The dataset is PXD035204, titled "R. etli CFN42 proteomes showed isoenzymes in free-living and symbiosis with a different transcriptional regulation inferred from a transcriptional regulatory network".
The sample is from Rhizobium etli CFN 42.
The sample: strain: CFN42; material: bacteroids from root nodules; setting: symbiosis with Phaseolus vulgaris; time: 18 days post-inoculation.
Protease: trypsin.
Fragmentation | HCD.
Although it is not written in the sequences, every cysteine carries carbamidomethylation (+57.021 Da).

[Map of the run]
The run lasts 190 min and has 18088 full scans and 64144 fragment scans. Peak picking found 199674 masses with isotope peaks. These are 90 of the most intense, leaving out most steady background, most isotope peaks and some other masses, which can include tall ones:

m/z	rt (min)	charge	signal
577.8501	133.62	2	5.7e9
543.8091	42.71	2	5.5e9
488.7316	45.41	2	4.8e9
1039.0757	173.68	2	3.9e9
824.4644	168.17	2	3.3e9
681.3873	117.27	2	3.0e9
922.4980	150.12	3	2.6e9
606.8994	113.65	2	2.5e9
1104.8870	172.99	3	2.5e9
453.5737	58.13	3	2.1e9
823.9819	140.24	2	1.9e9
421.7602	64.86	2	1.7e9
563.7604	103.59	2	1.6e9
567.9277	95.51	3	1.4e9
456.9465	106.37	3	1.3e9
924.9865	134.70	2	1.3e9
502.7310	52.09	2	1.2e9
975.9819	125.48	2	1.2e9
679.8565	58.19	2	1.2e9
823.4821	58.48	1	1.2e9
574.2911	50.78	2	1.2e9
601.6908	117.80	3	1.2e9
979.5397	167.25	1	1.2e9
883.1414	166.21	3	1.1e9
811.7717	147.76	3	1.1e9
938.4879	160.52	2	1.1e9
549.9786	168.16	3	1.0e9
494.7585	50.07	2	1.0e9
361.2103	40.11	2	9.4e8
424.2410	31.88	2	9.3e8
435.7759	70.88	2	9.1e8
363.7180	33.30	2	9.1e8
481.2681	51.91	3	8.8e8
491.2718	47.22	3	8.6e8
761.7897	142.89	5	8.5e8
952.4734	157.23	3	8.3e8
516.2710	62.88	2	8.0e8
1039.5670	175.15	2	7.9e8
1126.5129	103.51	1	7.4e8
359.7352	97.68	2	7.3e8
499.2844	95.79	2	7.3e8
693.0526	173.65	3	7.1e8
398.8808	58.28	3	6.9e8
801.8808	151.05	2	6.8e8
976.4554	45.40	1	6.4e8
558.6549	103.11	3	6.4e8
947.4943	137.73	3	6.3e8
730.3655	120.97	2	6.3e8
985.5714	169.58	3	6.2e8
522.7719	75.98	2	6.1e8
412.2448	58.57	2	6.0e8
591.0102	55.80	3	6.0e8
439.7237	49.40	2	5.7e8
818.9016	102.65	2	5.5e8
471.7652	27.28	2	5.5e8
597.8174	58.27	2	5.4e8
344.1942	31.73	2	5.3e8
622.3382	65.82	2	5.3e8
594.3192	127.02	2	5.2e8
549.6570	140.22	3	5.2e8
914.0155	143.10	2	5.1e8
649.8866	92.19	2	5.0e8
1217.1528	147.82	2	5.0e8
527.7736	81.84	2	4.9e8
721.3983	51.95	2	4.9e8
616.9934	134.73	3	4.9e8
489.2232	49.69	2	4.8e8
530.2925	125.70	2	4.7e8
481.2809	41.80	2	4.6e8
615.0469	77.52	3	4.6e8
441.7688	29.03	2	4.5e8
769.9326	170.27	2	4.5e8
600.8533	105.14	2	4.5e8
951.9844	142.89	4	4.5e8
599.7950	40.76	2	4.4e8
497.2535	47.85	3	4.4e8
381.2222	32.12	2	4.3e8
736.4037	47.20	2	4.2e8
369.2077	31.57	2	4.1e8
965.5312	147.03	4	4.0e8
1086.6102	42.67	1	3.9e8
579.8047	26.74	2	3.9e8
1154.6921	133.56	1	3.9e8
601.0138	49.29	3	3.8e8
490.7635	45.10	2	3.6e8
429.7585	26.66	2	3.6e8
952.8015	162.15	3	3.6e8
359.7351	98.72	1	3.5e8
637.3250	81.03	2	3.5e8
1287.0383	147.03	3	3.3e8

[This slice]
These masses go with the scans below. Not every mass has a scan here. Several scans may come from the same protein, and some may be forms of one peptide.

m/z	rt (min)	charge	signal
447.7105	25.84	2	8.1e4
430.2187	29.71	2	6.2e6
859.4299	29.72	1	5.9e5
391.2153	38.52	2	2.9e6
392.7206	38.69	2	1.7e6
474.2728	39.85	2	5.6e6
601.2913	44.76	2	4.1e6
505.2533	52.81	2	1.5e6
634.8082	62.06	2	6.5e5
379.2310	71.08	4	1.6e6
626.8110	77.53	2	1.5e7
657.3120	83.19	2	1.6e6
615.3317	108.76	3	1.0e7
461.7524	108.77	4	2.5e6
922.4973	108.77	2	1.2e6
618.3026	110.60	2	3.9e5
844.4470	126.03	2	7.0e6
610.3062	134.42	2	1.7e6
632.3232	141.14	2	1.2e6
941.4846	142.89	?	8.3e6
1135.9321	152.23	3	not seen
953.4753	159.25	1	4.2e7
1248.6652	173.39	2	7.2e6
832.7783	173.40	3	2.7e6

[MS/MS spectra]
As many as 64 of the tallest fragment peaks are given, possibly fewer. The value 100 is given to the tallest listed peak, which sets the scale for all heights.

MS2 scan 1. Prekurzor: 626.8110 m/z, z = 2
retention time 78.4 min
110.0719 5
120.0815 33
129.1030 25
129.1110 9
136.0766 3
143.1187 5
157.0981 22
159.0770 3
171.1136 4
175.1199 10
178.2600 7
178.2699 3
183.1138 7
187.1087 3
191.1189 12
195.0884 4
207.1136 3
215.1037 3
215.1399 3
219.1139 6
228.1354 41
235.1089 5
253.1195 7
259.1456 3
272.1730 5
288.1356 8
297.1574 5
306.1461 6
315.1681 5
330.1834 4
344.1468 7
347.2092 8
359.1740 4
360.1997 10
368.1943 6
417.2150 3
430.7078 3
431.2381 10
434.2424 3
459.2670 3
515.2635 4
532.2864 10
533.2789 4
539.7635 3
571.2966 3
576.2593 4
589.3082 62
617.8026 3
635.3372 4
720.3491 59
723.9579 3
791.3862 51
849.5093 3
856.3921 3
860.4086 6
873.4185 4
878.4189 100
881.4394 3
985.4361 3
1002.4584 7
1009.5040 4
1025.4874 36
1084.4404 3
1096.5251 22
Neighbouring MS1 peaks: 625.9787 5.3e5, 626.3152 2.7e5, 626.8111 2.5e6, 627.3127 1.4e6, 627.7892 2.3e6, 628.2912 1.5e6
Top candidate: GVAFSAMGTAGQR
Assignment confidence: firm, 99%
Other contenders: none
Fragment matches:
- 120.0815: immonium F
- 129.1030: a2
- 143.1187: internal-VA-CO
- 157.0981: b2
- 159.0770: internal-SA
- 171.1136: internal-VA
- 175.1199: y1
- 191.1189: internal-AF-CO
- 207.1136: internal-FS-CO
- 219.1139: internal-AF
- 228.1354: b3
- 235.1089: internal-FS
- 288.1356: internal-AFS-H2O
- 306.1461: internal-AFS
- 360.1997: y3
- 430.7078: y9-H2O++
- 431.2381: y4
- 515.2635: b6-H2O
- 532.2864: y5
- 533.2789: b6
- 539.7635: y11-H2O++
- 571.2966: y6-H2O
- 589.3082: y6
- 617.8026: precursor-H2O++
- 720.3491: y7
- 791.3862: y8
- 860.4086: y9-H2O
- 878.4189: y9
- 1025.4874: y10
- 1096.5251: y11

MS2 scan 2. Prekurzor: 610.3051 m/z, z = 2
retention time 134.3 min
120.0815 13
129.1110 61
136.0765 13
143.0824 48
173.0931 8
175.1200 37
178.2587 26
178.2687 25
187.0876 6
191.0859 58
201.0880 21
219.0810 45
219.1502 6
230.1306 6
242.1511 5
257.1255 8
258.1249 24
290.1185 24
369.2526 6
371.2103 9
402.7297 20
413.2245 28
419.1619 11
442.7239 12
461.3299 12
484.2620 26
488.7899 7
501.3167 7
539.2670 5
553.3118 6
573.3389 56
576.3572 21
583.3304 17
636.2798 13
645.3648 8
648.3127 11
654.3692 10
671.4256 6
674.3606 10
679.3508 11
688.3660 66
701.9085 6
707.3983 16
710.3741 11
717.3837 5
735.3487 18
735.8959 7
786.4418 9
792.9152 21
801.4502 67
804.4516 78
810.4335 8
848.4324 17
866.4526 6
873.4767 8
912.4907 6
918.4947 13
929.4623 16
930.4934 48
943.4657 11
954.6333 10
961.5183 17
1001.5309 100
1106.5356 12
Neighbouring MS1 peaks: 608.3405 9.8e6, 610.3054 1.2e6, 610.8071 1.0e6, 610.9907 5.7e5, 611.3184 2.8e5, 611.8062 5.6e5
Top candidate: SMAELDGLLDR
Assignment confidence: firm, 99%
Other contenders: none
Fragment matches:
- 175.1200: y1
- 191.0859: a2
- 219.0810: b2
- 290.1185: b3
- 419.1619: b4
- 573.3389: y5
- 688.3660: y6
- 801.4502: y7
- 912.4907: y8-H2O
- 930.4934: y8
- 1001.5309: y9

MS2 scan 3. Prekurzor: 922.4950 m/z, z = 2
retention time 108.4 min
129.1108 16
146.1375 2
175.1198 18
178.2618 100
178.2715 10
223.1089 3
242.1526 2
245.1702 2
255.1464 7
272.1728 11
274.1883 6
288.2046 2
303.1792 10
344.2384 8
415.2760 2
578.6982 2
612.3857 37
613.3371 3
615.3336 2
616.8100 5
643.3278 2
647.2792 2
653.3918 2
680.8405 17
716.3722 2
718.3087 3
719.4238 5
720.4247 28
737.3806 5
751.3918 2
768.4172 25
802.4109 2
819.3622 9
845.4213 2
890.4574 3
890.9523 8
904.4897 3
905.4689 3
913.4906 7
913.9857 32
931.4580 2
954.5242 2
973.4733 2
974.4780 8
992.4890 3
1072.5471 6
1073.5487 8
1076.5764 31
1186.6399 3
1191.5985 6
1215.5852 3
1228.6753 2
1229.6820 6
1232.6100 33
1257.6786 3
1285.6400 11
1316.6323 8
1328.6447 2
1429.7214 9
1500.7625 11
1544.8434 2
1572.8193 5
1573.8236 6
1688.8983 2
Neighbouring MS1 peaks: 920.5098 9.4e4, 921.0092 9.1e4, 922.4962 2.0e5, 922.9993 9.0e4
Top candidate: RLFVHDSVYDQLVPR
Assignment confidence: firm, 99%
Other contenders: none
Fragment matches:
- 175.1198: y1
- 242.1526: internal-QL
- 255.1464: y2-NH3
- 272.1728: y2
- 612.3857: y5
- 616.8100: b10++
- 653.3918: b5
- 680.8405: b11++
- 737.3806: b12++
- 751.3918: b6-NH3
- 768.4172: b6
- 913.4906: precursor-H2O++
- 913.9857: precursor-NH3++
- 954.5242: b8
- 1076.5764: y9
- 1191.5985: y10
- 1215.5852: b10-NH3
- 1232.6100: b10
- 1572.8193: b13
- 1573.8236: b13 isotope

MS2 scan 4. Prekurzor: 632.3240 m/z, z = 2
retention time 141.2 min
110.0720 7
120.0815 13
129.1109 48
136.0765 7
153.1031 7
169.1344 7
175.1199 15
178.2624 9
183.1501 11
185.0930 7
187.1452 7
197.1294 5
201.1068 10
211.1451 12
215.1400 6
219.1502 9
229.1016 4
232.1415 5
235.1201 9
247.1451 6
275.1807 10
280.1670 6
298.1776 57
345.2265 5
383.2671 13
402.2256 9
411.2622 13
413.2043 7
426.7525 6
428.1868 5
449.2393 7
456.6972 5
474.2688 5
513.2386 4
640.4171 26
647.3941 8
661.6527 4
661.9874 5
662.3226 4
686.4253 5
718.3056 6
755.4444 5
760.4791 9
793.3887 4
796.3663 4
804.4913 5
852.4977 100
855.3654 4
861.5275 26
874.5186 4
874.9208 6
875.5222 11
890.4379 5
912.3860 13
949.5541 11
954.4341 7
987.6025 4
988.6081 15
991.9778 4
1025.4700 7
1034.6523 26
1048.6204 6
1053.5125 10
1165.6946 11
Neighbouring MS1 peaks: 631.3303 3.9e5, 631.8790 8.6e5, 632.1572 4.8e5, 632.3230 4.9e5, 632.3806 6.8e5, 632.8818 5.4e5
Top candidate: PLVSATGSTAM(+15.99)GR
Assignment confidence: fair, 65%
Other contenders: none of these, speculative, 35%
Fragment matches:
- 175.1199: y1
- 183.1501: a2
- 211.1451: b2
- 232.1415: y2
- 796.3663: y8
- 890.4379: y10-CH4SO
- 954.4341: y10
- 1053.5125: y11

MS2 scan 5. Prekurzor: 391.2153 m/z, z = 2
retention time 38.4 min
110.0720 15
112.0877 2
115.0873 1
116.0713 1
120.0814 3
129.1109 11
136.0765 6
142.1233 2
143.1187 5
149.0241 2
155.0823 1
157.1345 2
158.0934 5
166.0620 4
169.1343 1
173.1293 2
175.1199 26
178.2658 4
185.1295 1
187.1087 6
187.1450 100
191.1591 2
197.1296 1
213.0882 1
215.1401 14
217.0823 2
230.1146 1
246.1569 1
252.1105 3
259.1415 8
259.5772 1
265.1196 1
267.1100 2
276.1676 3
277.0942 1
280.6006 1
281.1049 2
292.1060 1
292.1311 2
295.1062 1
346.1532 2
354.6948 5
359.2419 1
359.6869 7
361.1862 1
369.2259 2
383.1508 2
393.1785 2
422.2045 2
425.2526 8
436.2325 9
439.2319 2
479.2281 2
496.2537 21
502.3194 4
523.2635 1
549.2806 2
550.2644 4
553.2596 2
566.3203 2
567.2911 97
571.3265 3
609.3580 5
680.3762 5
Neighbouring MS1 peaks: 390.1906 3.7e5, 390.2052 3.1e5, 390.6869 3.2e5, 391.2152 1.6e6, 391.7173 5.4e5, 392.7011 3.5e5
Top candidate: TLAGYTR
Assignment confidence: firm, 99%
Other contenders: none
Fragment matches:
- 112.0877: immonium R-NH3
- 136.0765: immonium Y
- 157.1345: internal-LA-CO
- 158.0934: y1-NH3
- 175.1199: y1
- 185.1295: internal-LA
- 187.1450: a2
- 197.1296: b2-H2O
- 215.1401: b2
- 259.1415: y2-NH3
- 265.1196: internal-YT
- 276.1676: y2
- 292.1311: internal-AGY
- 393.1785: internal-AGYT
- 422.2045: y3-NH3
- 439.2319: y3
- 479.2281: y4-NH3
- 496.2537: y4
- 549.2806: y5-H2O
- 550.2644: y5-NH3
- 567.2911: y5
- 680.3762: y6

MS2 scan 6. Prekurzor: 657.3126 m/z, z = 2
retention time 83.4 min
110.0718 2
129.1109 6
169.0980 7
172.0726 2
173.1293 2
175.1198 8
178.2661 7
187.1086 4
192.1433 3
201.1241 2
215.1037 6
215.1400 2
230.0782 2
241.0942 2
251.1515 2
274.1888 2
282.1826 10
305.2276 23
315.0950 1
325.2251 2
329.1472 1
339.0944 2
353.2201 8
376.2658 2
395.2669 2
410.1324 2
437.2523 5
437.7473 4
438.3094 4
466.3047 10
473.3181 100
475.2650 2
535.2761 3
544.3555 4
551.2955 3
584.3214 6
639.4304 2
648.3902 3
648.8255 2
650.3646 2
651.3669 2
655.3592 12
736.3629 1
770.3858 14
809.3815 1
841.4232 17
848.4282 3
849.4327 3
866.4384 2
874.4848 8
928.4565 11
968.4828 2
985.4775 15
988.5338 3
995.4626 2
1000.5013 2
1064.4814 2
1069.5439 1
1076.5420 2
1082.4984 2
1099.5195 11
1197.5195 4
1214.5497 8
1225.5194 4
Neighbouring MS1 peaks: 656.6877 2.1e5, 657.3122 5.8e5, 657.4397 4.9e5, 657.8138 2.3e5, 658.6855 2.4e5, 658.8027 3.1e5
Top candidate: VDNGSADAFYVR
Assignment confidence: firm, 99%
Other contenders: none
Fragment matches:
- 175.1198: y1
- 187.1086: a2
- 215.1037: b2
- 274.1888: y2
- 329.1472: b3
- 437.2523: y3
- 584.3214: y4
- 655.3592: y5
- 770.3858: y6
- 841.4232: y7
- 928.4565: y8
- 985.4775: y9
- 1082.4984: y10-NH3
- 1099.5195: y10
- 1197.5195: y11-NH3
- 1214.5497: y11

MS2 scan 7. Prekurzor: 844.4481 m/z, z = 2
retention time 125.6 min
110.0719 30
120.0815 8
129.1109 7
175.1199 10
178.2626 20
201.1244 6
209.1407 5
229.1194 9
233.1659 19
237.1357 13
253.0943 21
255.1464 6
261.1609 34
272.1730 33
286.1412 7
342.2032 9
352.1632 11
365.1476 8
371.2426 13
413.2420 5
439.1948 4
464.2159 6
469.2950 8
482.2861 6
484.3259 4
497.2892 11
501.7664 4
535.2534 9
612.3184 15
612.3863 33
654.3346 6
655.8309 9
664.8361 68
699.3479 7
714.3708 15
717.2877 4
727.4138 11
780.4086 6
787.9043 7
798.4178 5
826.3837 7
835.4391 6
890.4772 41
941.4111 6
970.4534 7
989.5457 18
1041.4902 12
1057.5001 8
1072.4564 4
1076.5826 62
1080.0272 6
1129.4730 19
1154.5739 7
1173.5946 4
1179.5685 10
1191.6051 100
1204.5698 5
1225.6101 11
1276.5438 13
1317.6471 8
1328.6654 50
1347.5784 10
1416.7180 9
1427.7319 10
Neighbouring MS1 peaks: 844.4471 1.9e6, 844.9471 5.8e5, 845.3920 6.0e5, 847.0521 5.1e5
Against scan 3, the neutral mass is about 156.09 Da lighter. The peaks in common include that scan's y1, y2, y5, y9 and y10. Shifted by that mass: that scan's b5 to 497.2892 (b4 here), b6 to 612.3184 (b5 here), b8 to 798.4178 (b7 here), b13 to 1416.7180 (b12 here).
Top candidate: LFVHDSVYDQLVPR
Assignment confidence: firm, 99%
Other contenders: none
Fragment matches:
- 110.0719: immonium H
- 120.0815: immonium F
- 175.1199: y1
- 209.1407: internal-VH-CO
- 233.1659: a2
- 237.1357: internal-VH
- 253.0943: internal-HD
- 255.1464: y2-NH3
- 261.1609: b2
- 272.1730: y2
- 352.1632: internal-VHD
- 371.2426: y3
- 439.1948: internal-VHDS
- 469.2950: a4
- 484.3259: y4
- 497.2892: b4
- 612.3184: b5
- 612.3863: y5
- 655.8309: y11-H2O++
- 664.8361: y11++
- 699.3479: b6
- 714.3708: y12++
- 727.4138: y6
- 780.4086: b7-H2O
- 787.9043: y13++
- 798.4178: b7
- 835.4391: precursor-H2O++
- 890.4772: y7
- 989.5457: y8
- 1076.5826: y9
- 1173.5946: y10-H2O
- 1191.6051: y10
- 1204.5698: b10
- 1317.6471: b11
- 1328.6654: y11
- 1416.7180: b12
- 1427.7319: y12

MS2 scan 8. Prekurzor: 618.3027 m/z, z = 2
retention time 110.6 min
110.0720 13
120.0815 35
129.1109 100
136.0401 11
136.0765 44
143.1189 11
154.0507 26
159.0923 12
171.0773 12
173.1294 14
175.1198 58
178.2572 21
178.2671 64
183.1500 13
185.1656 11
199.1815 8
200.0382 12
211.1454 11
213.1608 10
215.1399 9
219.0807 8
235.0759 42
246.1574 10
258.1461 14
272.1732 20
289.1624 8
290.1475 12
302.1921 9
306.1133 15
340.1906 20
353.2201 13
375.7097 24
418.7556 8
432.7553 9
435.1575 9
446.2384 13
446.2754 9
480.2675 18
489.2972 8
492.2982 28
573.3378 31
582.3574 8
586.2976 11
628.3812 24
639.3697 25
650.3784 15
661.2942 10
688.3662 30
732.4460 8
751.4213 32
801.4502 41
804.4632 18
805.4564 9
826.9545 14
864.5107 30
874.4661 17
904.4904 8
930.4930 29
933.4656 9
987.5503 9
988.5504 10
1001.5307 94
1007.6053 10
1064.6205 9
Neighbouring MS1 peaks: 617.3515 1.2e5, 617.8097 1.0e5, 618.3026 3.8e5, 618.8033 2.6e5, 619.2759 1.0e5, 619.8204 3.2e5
Compared with scan 2, the neutral mass is about 16.00 Da heavier. Shared peaks include scan 2's y1, y5, y6, y7, y8 and y9. Shifted by that mass: scan 2's b2 to 235.0759, b3 to 306.1133, b4 to 435.1575.
Top candidate: SM(+15.99)AELDGLLDR
Assignment confidence: firm, 99%
Other contenders: none
Fragment matches:
- 171.0773: b2-CH4SO
- 175.1198: y1
- 235.0759: b2
- 290.1475: y2
- 306.1133: b3
- 435.1575: b4
- 573.3378: y5
- 688.3662: y6
- 801.4502: y7
- 930.4930: y8
- 1001.5307: y9

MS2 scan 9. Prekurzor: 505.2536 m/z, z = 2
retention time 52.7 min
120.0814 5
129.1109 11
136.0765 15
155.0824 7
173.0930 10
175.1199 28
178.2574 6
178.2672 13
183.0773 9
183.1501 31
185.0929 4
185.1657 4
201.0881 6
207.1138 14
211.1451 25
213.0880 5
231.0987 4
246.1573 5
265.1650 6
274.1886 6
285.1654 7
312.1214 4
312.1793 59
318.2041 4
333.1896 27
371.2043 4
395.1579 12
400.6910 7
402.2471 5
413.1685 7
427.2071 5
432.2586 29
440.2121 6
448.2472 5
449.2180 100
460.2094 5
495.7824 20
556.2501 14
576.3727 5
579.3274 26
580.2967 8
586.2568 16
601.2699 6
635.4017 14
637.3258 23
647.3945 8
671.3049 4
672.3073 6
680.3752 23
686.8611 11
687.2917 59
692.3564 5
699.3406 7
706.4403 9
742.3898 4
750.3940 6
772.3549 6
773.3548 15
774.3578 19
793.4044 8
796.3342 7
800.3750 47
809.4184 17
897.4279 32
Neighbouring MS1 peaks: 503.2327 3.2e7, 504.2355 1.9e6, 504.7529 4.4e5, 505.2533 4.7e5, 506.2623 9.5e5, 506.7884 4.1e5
Top candidate: EAETFVSAR
Assignment confidence: firm, 99%
Other contenders: none
Fragment matches:
- 120.0814: immonium F
- 173.0930: a2
- 175.1199: y1
- 183.0773: b2-H2O
- 201.0881: b2
- 246.1573: y2
- 312.1214: b3-H2O
- 333.1896: y3
- 413.1685: b4-H2O
- 432.2586: y4
- 579.3274: y5
- 680.3752: y6
- 809.4184: y7

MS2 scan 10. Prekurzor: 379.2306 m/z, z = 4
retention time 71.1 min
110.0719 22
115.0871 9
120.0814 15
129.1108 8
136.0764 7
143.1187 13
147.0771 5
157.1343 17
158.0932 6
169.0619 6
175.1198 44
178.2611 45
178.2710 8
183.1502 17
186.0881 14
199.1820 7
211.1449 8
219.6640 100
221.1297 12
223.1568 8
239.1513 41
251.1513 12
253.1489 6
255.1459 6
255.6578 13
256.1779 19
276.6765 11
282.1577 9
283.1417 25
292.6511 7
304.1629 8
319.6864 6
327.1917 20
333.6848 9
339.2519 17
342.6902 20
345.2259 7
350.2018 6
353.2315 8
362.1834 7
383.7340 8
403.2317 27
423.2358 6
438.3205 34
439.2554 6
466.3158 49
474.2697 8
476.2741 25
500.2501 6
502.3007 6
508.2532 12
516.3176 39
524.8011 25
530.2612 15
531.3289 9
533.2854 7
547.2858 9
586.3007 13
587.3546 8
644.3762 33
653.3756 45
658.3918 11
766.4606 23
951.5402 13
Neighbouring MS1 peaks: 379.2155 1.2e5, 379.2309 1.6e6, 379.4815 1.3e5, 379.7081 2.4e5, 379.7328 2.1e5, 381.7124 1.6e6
Top candidate: VRPLPGQLHIVER
Assignment confidence: firm, 99%
Other contenders: none
Fragment matches:
- 110.0719: immonium H
- 158.0932: y1-NH3
- 175.1198: y1
- 183.1502: internal-PL-CO
- 186.0881: internal-GQ
- 211.1449: internal-PL
- 223.1568: internal-LH-CO
- 239.1513: b2-NH3
- 251.1513: internal-LH
- 256.1779: b2
- 283.1417: internal-PGQ
- 304.1629: y2
- 327.1917: y5++
- 350.2018: y9+++
- 353.2315: b3
- 383.7340: y6++
- 403.2317: y3
- 438.3205: a4
- 466.3158: b4
- 476.2741: y8++
- 516.3176: y4
- 524.8011: y9++
- 533.2854: internal-PGQLH
- 653.3756: y5
- 766.4606: y6
- 951.5402: y8

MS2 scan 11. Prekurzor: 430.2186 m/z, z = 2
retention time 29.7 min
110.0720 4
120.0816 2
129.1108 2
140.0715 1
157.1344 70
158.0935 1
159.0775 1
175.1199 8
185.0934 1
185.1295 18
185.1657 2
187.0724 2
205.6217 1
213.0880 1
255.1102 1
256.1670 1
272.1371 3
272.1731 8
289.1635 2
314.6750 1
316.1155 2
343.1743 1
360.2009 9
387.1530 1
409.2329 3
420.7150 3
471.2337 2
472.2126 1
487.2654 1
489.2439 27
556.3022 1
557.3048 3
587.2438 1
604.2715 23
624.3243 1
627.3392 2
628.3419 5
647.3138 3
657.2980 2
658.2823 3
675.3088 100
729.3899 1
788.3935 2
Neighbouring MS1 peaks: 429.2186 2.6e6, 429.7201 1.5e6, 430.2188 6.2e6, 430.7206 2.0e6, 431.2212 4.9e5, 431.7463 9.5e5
Top candidate: AIADEANR
Assignment confidence: firm, 99%
Other contenders: none
Fragment matches:
- 157.1344: a2
- 158.0935: y1-NH3
- 159.0775: internal-AD-CO
- 175.1199: y1
- 185.1295: b2
- 187.0724: internal-AD
- 256.1670: b3
- 272.1371: y2-NH3
- 289.1635: y2
- 316.1155: internal-ADE
- 343.1743: y3-NH3
- 360.2009: y3
- 387.1530: internal-ADEA
- 471.2337: y4-H2O
- 472.2126: y4-NH3
- 489.2439: y4
- 587.2438: y5-NH3
- 604.2715: y5
- 657.2980: y6-H2O
- 658.2823: y6-NH3
- 675.3088: y6
- 788.3935: y7

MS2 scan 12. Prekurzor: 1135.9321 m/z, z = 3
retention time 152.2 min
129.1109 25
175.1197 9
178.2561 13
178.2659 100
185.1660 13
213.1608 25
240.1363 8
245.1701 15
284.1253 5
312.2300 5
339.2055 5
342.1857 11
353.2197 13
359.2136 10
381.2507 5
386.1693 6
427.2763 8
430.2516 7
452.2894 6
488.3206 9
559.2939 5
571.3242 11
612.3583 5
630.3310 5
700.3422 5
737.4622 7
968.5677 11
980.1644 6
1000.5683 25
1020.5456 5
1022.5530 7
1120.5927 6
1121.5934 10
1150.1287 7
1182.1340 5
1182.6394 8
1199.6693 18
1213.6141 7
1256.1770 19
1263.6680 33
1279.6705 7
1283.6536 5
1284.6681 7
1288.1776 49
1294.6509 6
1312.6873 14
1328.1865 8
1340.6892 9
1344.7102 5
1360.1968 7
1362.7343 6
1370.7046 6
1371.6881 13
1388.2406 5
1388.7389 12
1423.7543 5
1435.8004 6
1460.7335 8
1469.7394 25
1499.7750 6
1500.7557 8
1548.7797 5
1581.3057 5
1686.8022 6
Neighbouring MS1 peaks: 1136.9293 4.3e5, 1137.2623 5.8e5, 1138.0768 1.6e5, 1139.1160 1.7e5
Top candidate: unidentified

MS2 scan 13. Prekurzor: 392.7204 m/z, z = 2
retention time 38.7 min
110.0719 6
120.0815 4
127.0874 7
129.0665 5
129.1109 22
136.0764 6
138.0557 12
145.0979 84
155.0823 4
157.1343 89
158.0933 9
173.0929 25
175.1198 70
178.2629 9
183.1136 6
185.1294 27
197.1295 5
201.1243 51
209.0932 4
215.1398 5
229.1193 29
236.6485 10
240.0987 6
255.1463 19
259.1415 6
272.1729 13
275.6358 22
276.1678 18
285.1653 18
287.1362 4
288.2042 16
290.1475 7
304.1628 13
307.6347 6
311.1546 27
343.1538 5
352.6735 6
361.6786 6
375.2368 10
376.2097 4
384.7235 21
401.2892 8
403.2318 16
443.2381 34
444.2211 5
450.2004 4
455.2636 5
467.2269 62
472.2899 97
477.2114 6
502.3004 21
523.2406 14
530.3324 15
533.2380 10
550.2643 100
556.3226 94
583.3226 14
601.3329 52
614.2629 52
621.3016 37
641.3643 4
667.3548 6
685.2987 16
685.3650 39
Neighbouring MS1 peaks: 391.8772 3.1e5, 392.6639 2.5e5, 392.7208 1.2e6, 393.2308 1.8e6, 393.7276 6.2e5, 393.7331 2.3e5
Top candidate: VELGNPR
Assignment confidence: good, 90%
Other contenders: none
Fragment matches:
- 158.0933: y1-NH3
- 175.1198: y1
- 201.1243: a2
- 229.1193: b2
- 255.1463: y2-NH3
- 272.1729: y2
- 443.2381: y4
- 556.3226: y5
- 667.3548: y6-H2O
- 685.3650: y6

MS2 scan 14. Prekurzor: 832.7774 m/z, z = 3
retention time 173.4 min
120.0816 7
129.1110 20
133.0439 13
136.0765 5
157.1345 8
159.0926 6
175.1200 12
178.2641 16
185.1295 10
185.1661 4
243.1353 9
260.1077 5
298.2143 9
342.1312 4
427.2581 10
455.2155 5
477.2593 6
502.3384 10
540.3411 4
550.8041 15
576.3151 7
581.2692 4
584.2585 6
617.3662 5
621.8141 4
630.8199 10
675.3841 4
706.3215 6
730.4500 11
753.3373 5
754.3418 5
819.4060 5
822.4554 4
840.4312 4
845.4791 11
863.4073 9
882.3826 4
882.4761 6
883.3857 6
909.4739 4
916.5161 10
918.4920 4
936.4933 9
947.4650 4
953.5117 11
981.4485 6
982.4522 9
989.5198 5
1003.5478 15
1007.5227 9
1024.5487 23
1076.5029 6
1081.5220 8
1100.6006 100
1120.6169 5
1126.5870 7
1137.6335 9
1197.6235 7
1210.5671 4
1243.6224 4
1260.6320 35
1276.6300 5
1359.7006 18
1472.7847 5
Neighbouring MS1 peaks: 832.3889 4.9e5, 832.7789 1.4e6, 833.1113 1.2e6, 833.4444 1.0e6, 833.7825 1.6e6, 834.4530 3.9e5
Top candidate: AILELGGNNAAIVCPSADLDLTLR
Assignment confidence: firm, 99%
Other contenders: none
Fragment matches:
- 133.0439: immonium C(cam)
- 157.1345: a2
- 175.1200: y1
- 185.1295: b2
- 243.1353: internal-LE
- 260.1077: internal-VC
- 298.2143: b3
- 427.2581: b4
- 502.3384: y4
- 540.3411: b5
- 550.8041: y10++
- 617.3662: y5
- 621.8141: y11-H2O++
- 630.8199: y11++
- 730.4500: y6
- 845.4791: y7
- 882.4761: b9
- 916.5161: y8
- 953.5117: b10
- 1003.5478: y9
- 1007.5227: b11-NH3
- 1024.5487: b11
- 1100.6006: y10
- 1137.6335: b12
- 1260.6320: y11
- 1359.7006: y12
- 1472.7847: y13

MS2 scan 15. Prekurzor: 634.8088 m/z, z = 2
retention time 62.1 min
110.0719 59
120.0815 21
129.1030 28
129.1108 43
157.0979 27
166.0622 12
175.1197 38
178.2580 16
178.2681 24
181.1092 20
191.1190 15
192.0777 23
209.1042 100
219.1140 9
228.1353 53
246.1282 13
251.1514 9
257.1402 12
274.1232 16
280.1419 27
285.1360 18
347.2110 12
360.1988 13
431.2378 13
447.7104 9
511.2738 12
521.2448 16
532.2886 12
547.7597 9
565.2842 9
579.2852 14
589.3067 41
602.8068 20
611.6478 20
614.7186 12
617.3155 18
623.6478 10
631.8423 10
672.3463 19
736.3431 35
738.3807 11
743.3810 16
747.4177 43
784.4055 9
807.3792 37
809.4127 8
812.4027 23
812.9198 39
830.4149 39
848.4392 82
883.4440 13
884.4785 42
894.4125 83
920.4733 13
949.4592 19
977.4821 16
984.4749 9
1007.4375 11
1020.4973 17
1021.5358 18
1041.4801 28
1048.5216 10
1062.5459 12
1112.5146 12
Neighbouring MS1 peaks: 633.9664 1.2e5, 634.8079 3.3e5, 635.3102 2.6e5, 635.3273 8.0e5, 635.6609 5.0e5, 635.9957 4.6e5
Compared with scan 1, this peptide measures about 16.00 Da heavier. The peaks in common include that scan's b2, b3, y1, y3, y4, y5 and y6. Shifted by that mass: scan 1's y7 to 736.3431, y8 to 807.3792, y9 to 894.4125, y10 to 1041.4801, y11 to 1112.5146.
Top candidate: GVAFSAM(+15.99)GTAGQR
Assignment confidence: firm, 99%
Other contenders: none
Fragment matches:
- 120.0815: immonium F
- 129.1030: a2
- 157.0979: b2
- 175.1197: y1
- 228.1353: b3
- 360.1988: y3
- 431.2378: y4
- 447.7104: y9++
- 521.2448: y10++
- 532.2886: y5
- 547.7597: y11-H2O++
- 589.3067: y6
- 602.8068: precursor-CH4SO++
- 672.3463: y7-CH4SO
- 736.3431: y7
- 743.3810: y8-CH4SO
- 807.3792: y8
- 830.4149: y9-CH4SO
- 894.4125: y9
- 977.4821: y10-CH4SO
- 1041.4801: y10
- 1048.5216: y11-CH4SO
- 1112.5146: y11

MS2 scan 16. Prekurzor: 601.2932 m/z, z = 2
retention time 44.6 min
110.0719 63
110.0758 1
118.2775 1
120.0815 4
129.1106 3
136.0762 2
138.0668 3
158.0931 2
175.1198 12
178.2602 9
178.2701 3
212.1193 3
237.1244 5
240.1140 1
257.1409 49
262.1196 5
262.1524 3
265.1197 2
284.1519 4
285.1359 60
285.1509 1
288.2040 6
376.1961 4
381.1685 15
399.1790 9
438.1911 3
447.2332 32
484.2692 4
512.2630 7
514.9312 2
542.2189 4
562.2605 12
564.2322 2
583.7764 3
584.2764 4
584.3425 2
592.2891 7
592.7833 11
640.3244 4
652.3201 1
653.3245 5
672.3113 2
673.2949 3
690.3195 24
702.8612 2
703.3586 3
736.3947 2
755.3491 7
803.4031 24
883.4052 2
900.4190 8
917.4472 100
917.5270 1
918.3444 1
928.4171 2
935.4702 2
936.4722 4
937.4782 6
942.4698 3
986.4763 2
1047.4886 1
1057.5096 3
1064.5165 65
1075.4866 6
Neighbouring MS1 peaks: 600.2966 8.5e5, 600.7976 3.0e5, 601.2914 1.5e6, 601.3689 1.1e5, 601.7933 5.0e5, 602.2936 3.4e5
Top candidate: HFNIQDAGGSR
Assignment confidence: firm, 99%
Other contenders: none
Fragment matches:
- 110.0719: immonium H
- 120.0815: immonium F
- 158.0931: y1-NH3
- 175.1198: y1
- 257.1409: a2
- 262.1196: internal-FN
- 262.1524: y2
- 285.1359: b2
- 376.1961: y4
- 381.1685: b3-H2O
- 399.1790: b3
- 447.2332: y5
- 484.2692: a4
- 512.2630: b4
- 562.2605: y6
- 592.2891: precursor-H2O++
- 592.7833: precursor-NH3++
- 640.3244: b5
- 672.3113: y7-H2O
- 673.2949: y7-NH3
- 690.3195: y7
- 755.3491: b6
- 803.4031: y8
- 883.4052: b8
- 900.4190: y9-NH3
- 917.4472: y9
- 1047.4886: y10-NH3
- 1064.5165: y10

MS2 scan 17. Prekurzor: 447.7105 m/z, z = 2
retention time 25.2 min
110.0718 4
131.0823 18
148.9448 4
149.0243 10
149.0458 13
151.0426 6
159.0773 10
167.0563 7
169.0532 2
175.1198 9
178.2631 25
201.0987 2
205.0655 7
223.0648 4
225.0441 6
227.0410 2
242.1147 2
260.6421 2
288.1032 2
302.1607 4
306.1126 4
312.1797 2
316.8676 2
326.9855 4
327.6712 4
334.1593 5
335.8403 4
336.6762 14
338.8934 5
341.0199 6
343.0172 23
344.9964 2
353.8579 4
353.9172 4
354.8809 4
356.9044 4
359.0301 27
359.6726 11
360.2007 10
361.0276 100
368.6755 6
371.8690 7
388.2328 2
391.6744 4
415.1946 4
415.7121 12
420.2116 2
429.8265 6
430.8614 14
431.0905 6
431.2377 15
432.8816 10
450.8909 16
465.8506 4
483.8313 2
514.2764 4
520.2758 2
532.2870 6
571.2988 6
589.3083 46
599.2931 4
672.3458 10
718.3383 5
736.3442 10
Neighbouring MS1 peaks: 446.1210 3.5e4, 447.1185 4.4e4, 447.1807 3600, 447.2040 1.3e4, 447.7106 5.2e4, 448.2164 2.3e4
Relative to scan 15, the neutral mass is about 374.20 Da lighter. Recurring here: scan 15's y1, y3, y4, y5, y6 and y7.
Top candidate: SAM(+15.99)GTAGQR
Assignment confidence: firm, 99%
Other contenders: none
Fragment matches:
- 131.0823: a2
- 159.0773: b2
- 175.1198: y1
- 242.1147: b3-CH4SO
- 288.1032: b3-H2O
- 306.1126: b3
- 336.6762: y7-CH4SO++
- 359.6726: y7-H2O++
- 360.2007: y3
- 368.6755: y7++
- 415.7121: precursor-CH4SO++
- 431.2377: y4
- 514.2764: y5-H2O
- 532.2870: y5
- 571.2988: y6-H2O
- 589.3083: y6
- 672.3458: y7-CH4SO
- 718.3383: y7-H2O
- 736.3442: y7

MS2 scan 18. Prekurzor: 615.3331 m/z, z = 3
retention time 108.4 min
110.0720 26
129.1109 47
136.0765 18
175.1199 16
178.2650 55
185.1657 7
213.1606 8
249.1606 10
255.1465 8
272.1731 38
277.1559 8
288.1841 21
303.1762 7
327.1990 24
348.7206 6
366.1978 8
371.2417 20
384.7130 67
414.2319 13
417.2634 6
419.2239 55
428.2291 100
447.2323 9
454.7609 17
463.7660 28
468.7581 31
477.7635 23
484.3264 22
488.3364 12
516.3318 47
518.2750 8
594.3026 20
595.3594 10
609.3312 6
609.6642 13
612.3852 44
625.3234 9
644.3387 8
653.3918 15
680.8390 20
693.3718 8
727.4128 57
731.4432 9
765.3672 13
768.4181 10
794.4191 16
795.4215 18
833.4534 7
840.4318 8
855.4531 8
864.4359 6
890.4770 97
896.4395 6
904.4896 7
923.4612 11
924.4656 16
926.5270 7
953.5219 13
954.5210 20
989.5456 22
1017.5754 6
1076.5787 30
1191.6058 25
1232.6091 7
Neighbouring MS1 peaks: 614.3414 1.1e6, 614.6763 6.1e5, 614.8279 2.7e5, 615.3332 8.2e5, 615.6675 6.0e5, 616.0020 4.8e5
Same neutral mass as scan 3, in a different charge state and at about the same time. Recurring here: scan 3's b8, b10, b11++, y1, y2, y5, y9 and y10.
Top candidate: RLFVHDSVYDQLVPR
Assignment confidence: firm, 99%
Other contenders: none
Fragment matches:
- 110.0720: immonium H
- 136.0765: immonium Y
- 175.1199: y1
- 185.1657: internal-LV-CO
- 213.1606: internal-LV
- 255.1465: y2-NH3
- 272.1731: y2
- 327.1990: b5++
- 371.2417: y3
- 384.7130: b6++
- 417.2634: b3
- 419.2239: b7-H2O++
- 428.2291: b7++
- 468.7581: b8-H2O++
- 477.7635: b8++
- 484.3264: y4
- 488.3364: a4
- 516.3318: b4
- 595.3594: y5-NH3
- 609.3312: precursor-H2O+++
- 609.6642: precursor-NH3+++
- 612.3852: y5
- 653.3918: b5
- 680.8390: b11++
- 727.4128: y6
- 768.4181: b6
- 855.4531: b7
- 890.4770: y7
- 926.5270: a8
- 954.5210: b8
- 989.5456: y8
- 1076.5787: y9
- 1191.6058: y10
- 1232.6091: b10

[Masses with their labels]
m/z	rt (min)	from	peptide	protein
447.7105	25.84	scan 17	SAM(+15.99)GTAGQR	aldehyde dehydrogenase (NAD(+)) (Q2K2Y7)
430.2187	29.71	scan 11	AIADEANR	Probable altronate hydrolase protein (Q2KCX0)
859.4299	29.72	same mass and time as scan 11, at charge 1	AIADEANR	Probable altronate hydrolase protein (Q2KCX0)
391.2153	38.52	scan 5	TLAGYTR	Probable altronate hydrolase protein (Q2KCX0)
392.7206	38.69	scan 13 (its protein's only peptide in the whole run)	VELGNPR	Hypothetical conserved protein (Q2KB45) (rests on one peptide)
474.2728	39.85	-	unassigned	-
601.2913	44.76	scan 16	HFNIQDAGGSR	Probable altronate hydrolase protein (Q2KCX0)
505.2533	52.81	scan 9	EAETFVSAR	aldehyde dehydrogenase (NAD(+)) (Q2K2Y7)
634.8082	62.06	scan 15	GVAFSAM(+15.99)GTAGQR	aldehyde dehydrogenase (NAD(+)) (Q2K2Y7)
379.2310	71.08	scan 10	VRPLPGQLHIVER	Probable transcriptional regulator protein, AsnC family (Q2KDD6)
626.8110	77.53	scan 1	GVAFSAMGTAGQR	aldehyde dehydrogenase (NAD(+)) (Q2K2Y7)
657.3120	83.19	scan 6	VDNGSADAFYVR	aldehyde dehydrogenase (NAD(+)) (Q2K2Y7)
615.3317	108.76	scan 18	RLFVHDSVYDQLVPR	aldehyde dehydrogenase (NAD(+)) (Q2K2Y7)
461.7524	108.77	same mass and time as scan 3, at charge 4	RLFVHDSVYDQLVPR	aldehyde dehydrogenase (NAD(+)) (Q2K2Y7)
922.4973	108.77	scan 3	RLFVHDSVYDQLVPR	aldehyde dehydrogenase (NAD(+)) (Q2K2Y7)
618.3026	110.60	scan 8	SM(+15.99)AELDGLLDR	Probable transcriptional regulator protein, AsnC family (Q2KDD6)
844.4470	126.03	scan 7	LFVHDSVYDQLVPR	aldehyde dehydrogenase (NAD(+)) (Q2K2Y7)
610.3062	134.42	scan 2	SMAELDGLLDR	Probable transcriptional regulator protein, AsnC family (Q2KDD6)
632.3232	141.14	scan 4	PLVSATGSTAM(+15.99)GR (uncertain)	aldehyde dehydrogenase (NAD(+)) (Q2K2Y7), if the peptide is right
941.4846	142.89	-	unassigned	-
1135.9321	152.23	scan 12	unassigned	-
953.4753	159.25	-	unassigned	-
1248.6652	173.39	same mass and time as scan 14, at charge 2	AILELGGNNAAIVCPSADLDLTLR	aldehyde dehydrogenase (NAD(+)) (Q2K2Y7)
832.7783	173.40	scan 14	AILELGGNNAAIVCPSADLDLTLR	aldehyde dehydrogenase (NAD(+)) (Q2K2Y7)

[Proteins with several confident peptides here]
- Scans 1, 3, 6, 7, 9, 14, 15, 17 and 18: 7 peptides of aldehyde dehydrogenase (NAD(+)) (RHE_CH04055, Q2K2Y7). These scans cover residues 263-299, 305-319, 371-382 and 437-445 of its 512 residues. Scan 4 may belong here too.
- Scans 2, 8 and 10: 2 peptides of Probable transcriptional regulator protein, AsnC family (RHE_CH00328, Q2KDD6). These scans cover residues 76-88 and 116-126 of its 154 residues.
- Scans 5, 11 and 16: 3 peptides of Probable altronate hydrolase protein (RHE_CH00495, Q2KCX0). These scans cover residues 137-144, 180-186 and 219-229 of its 500 residues.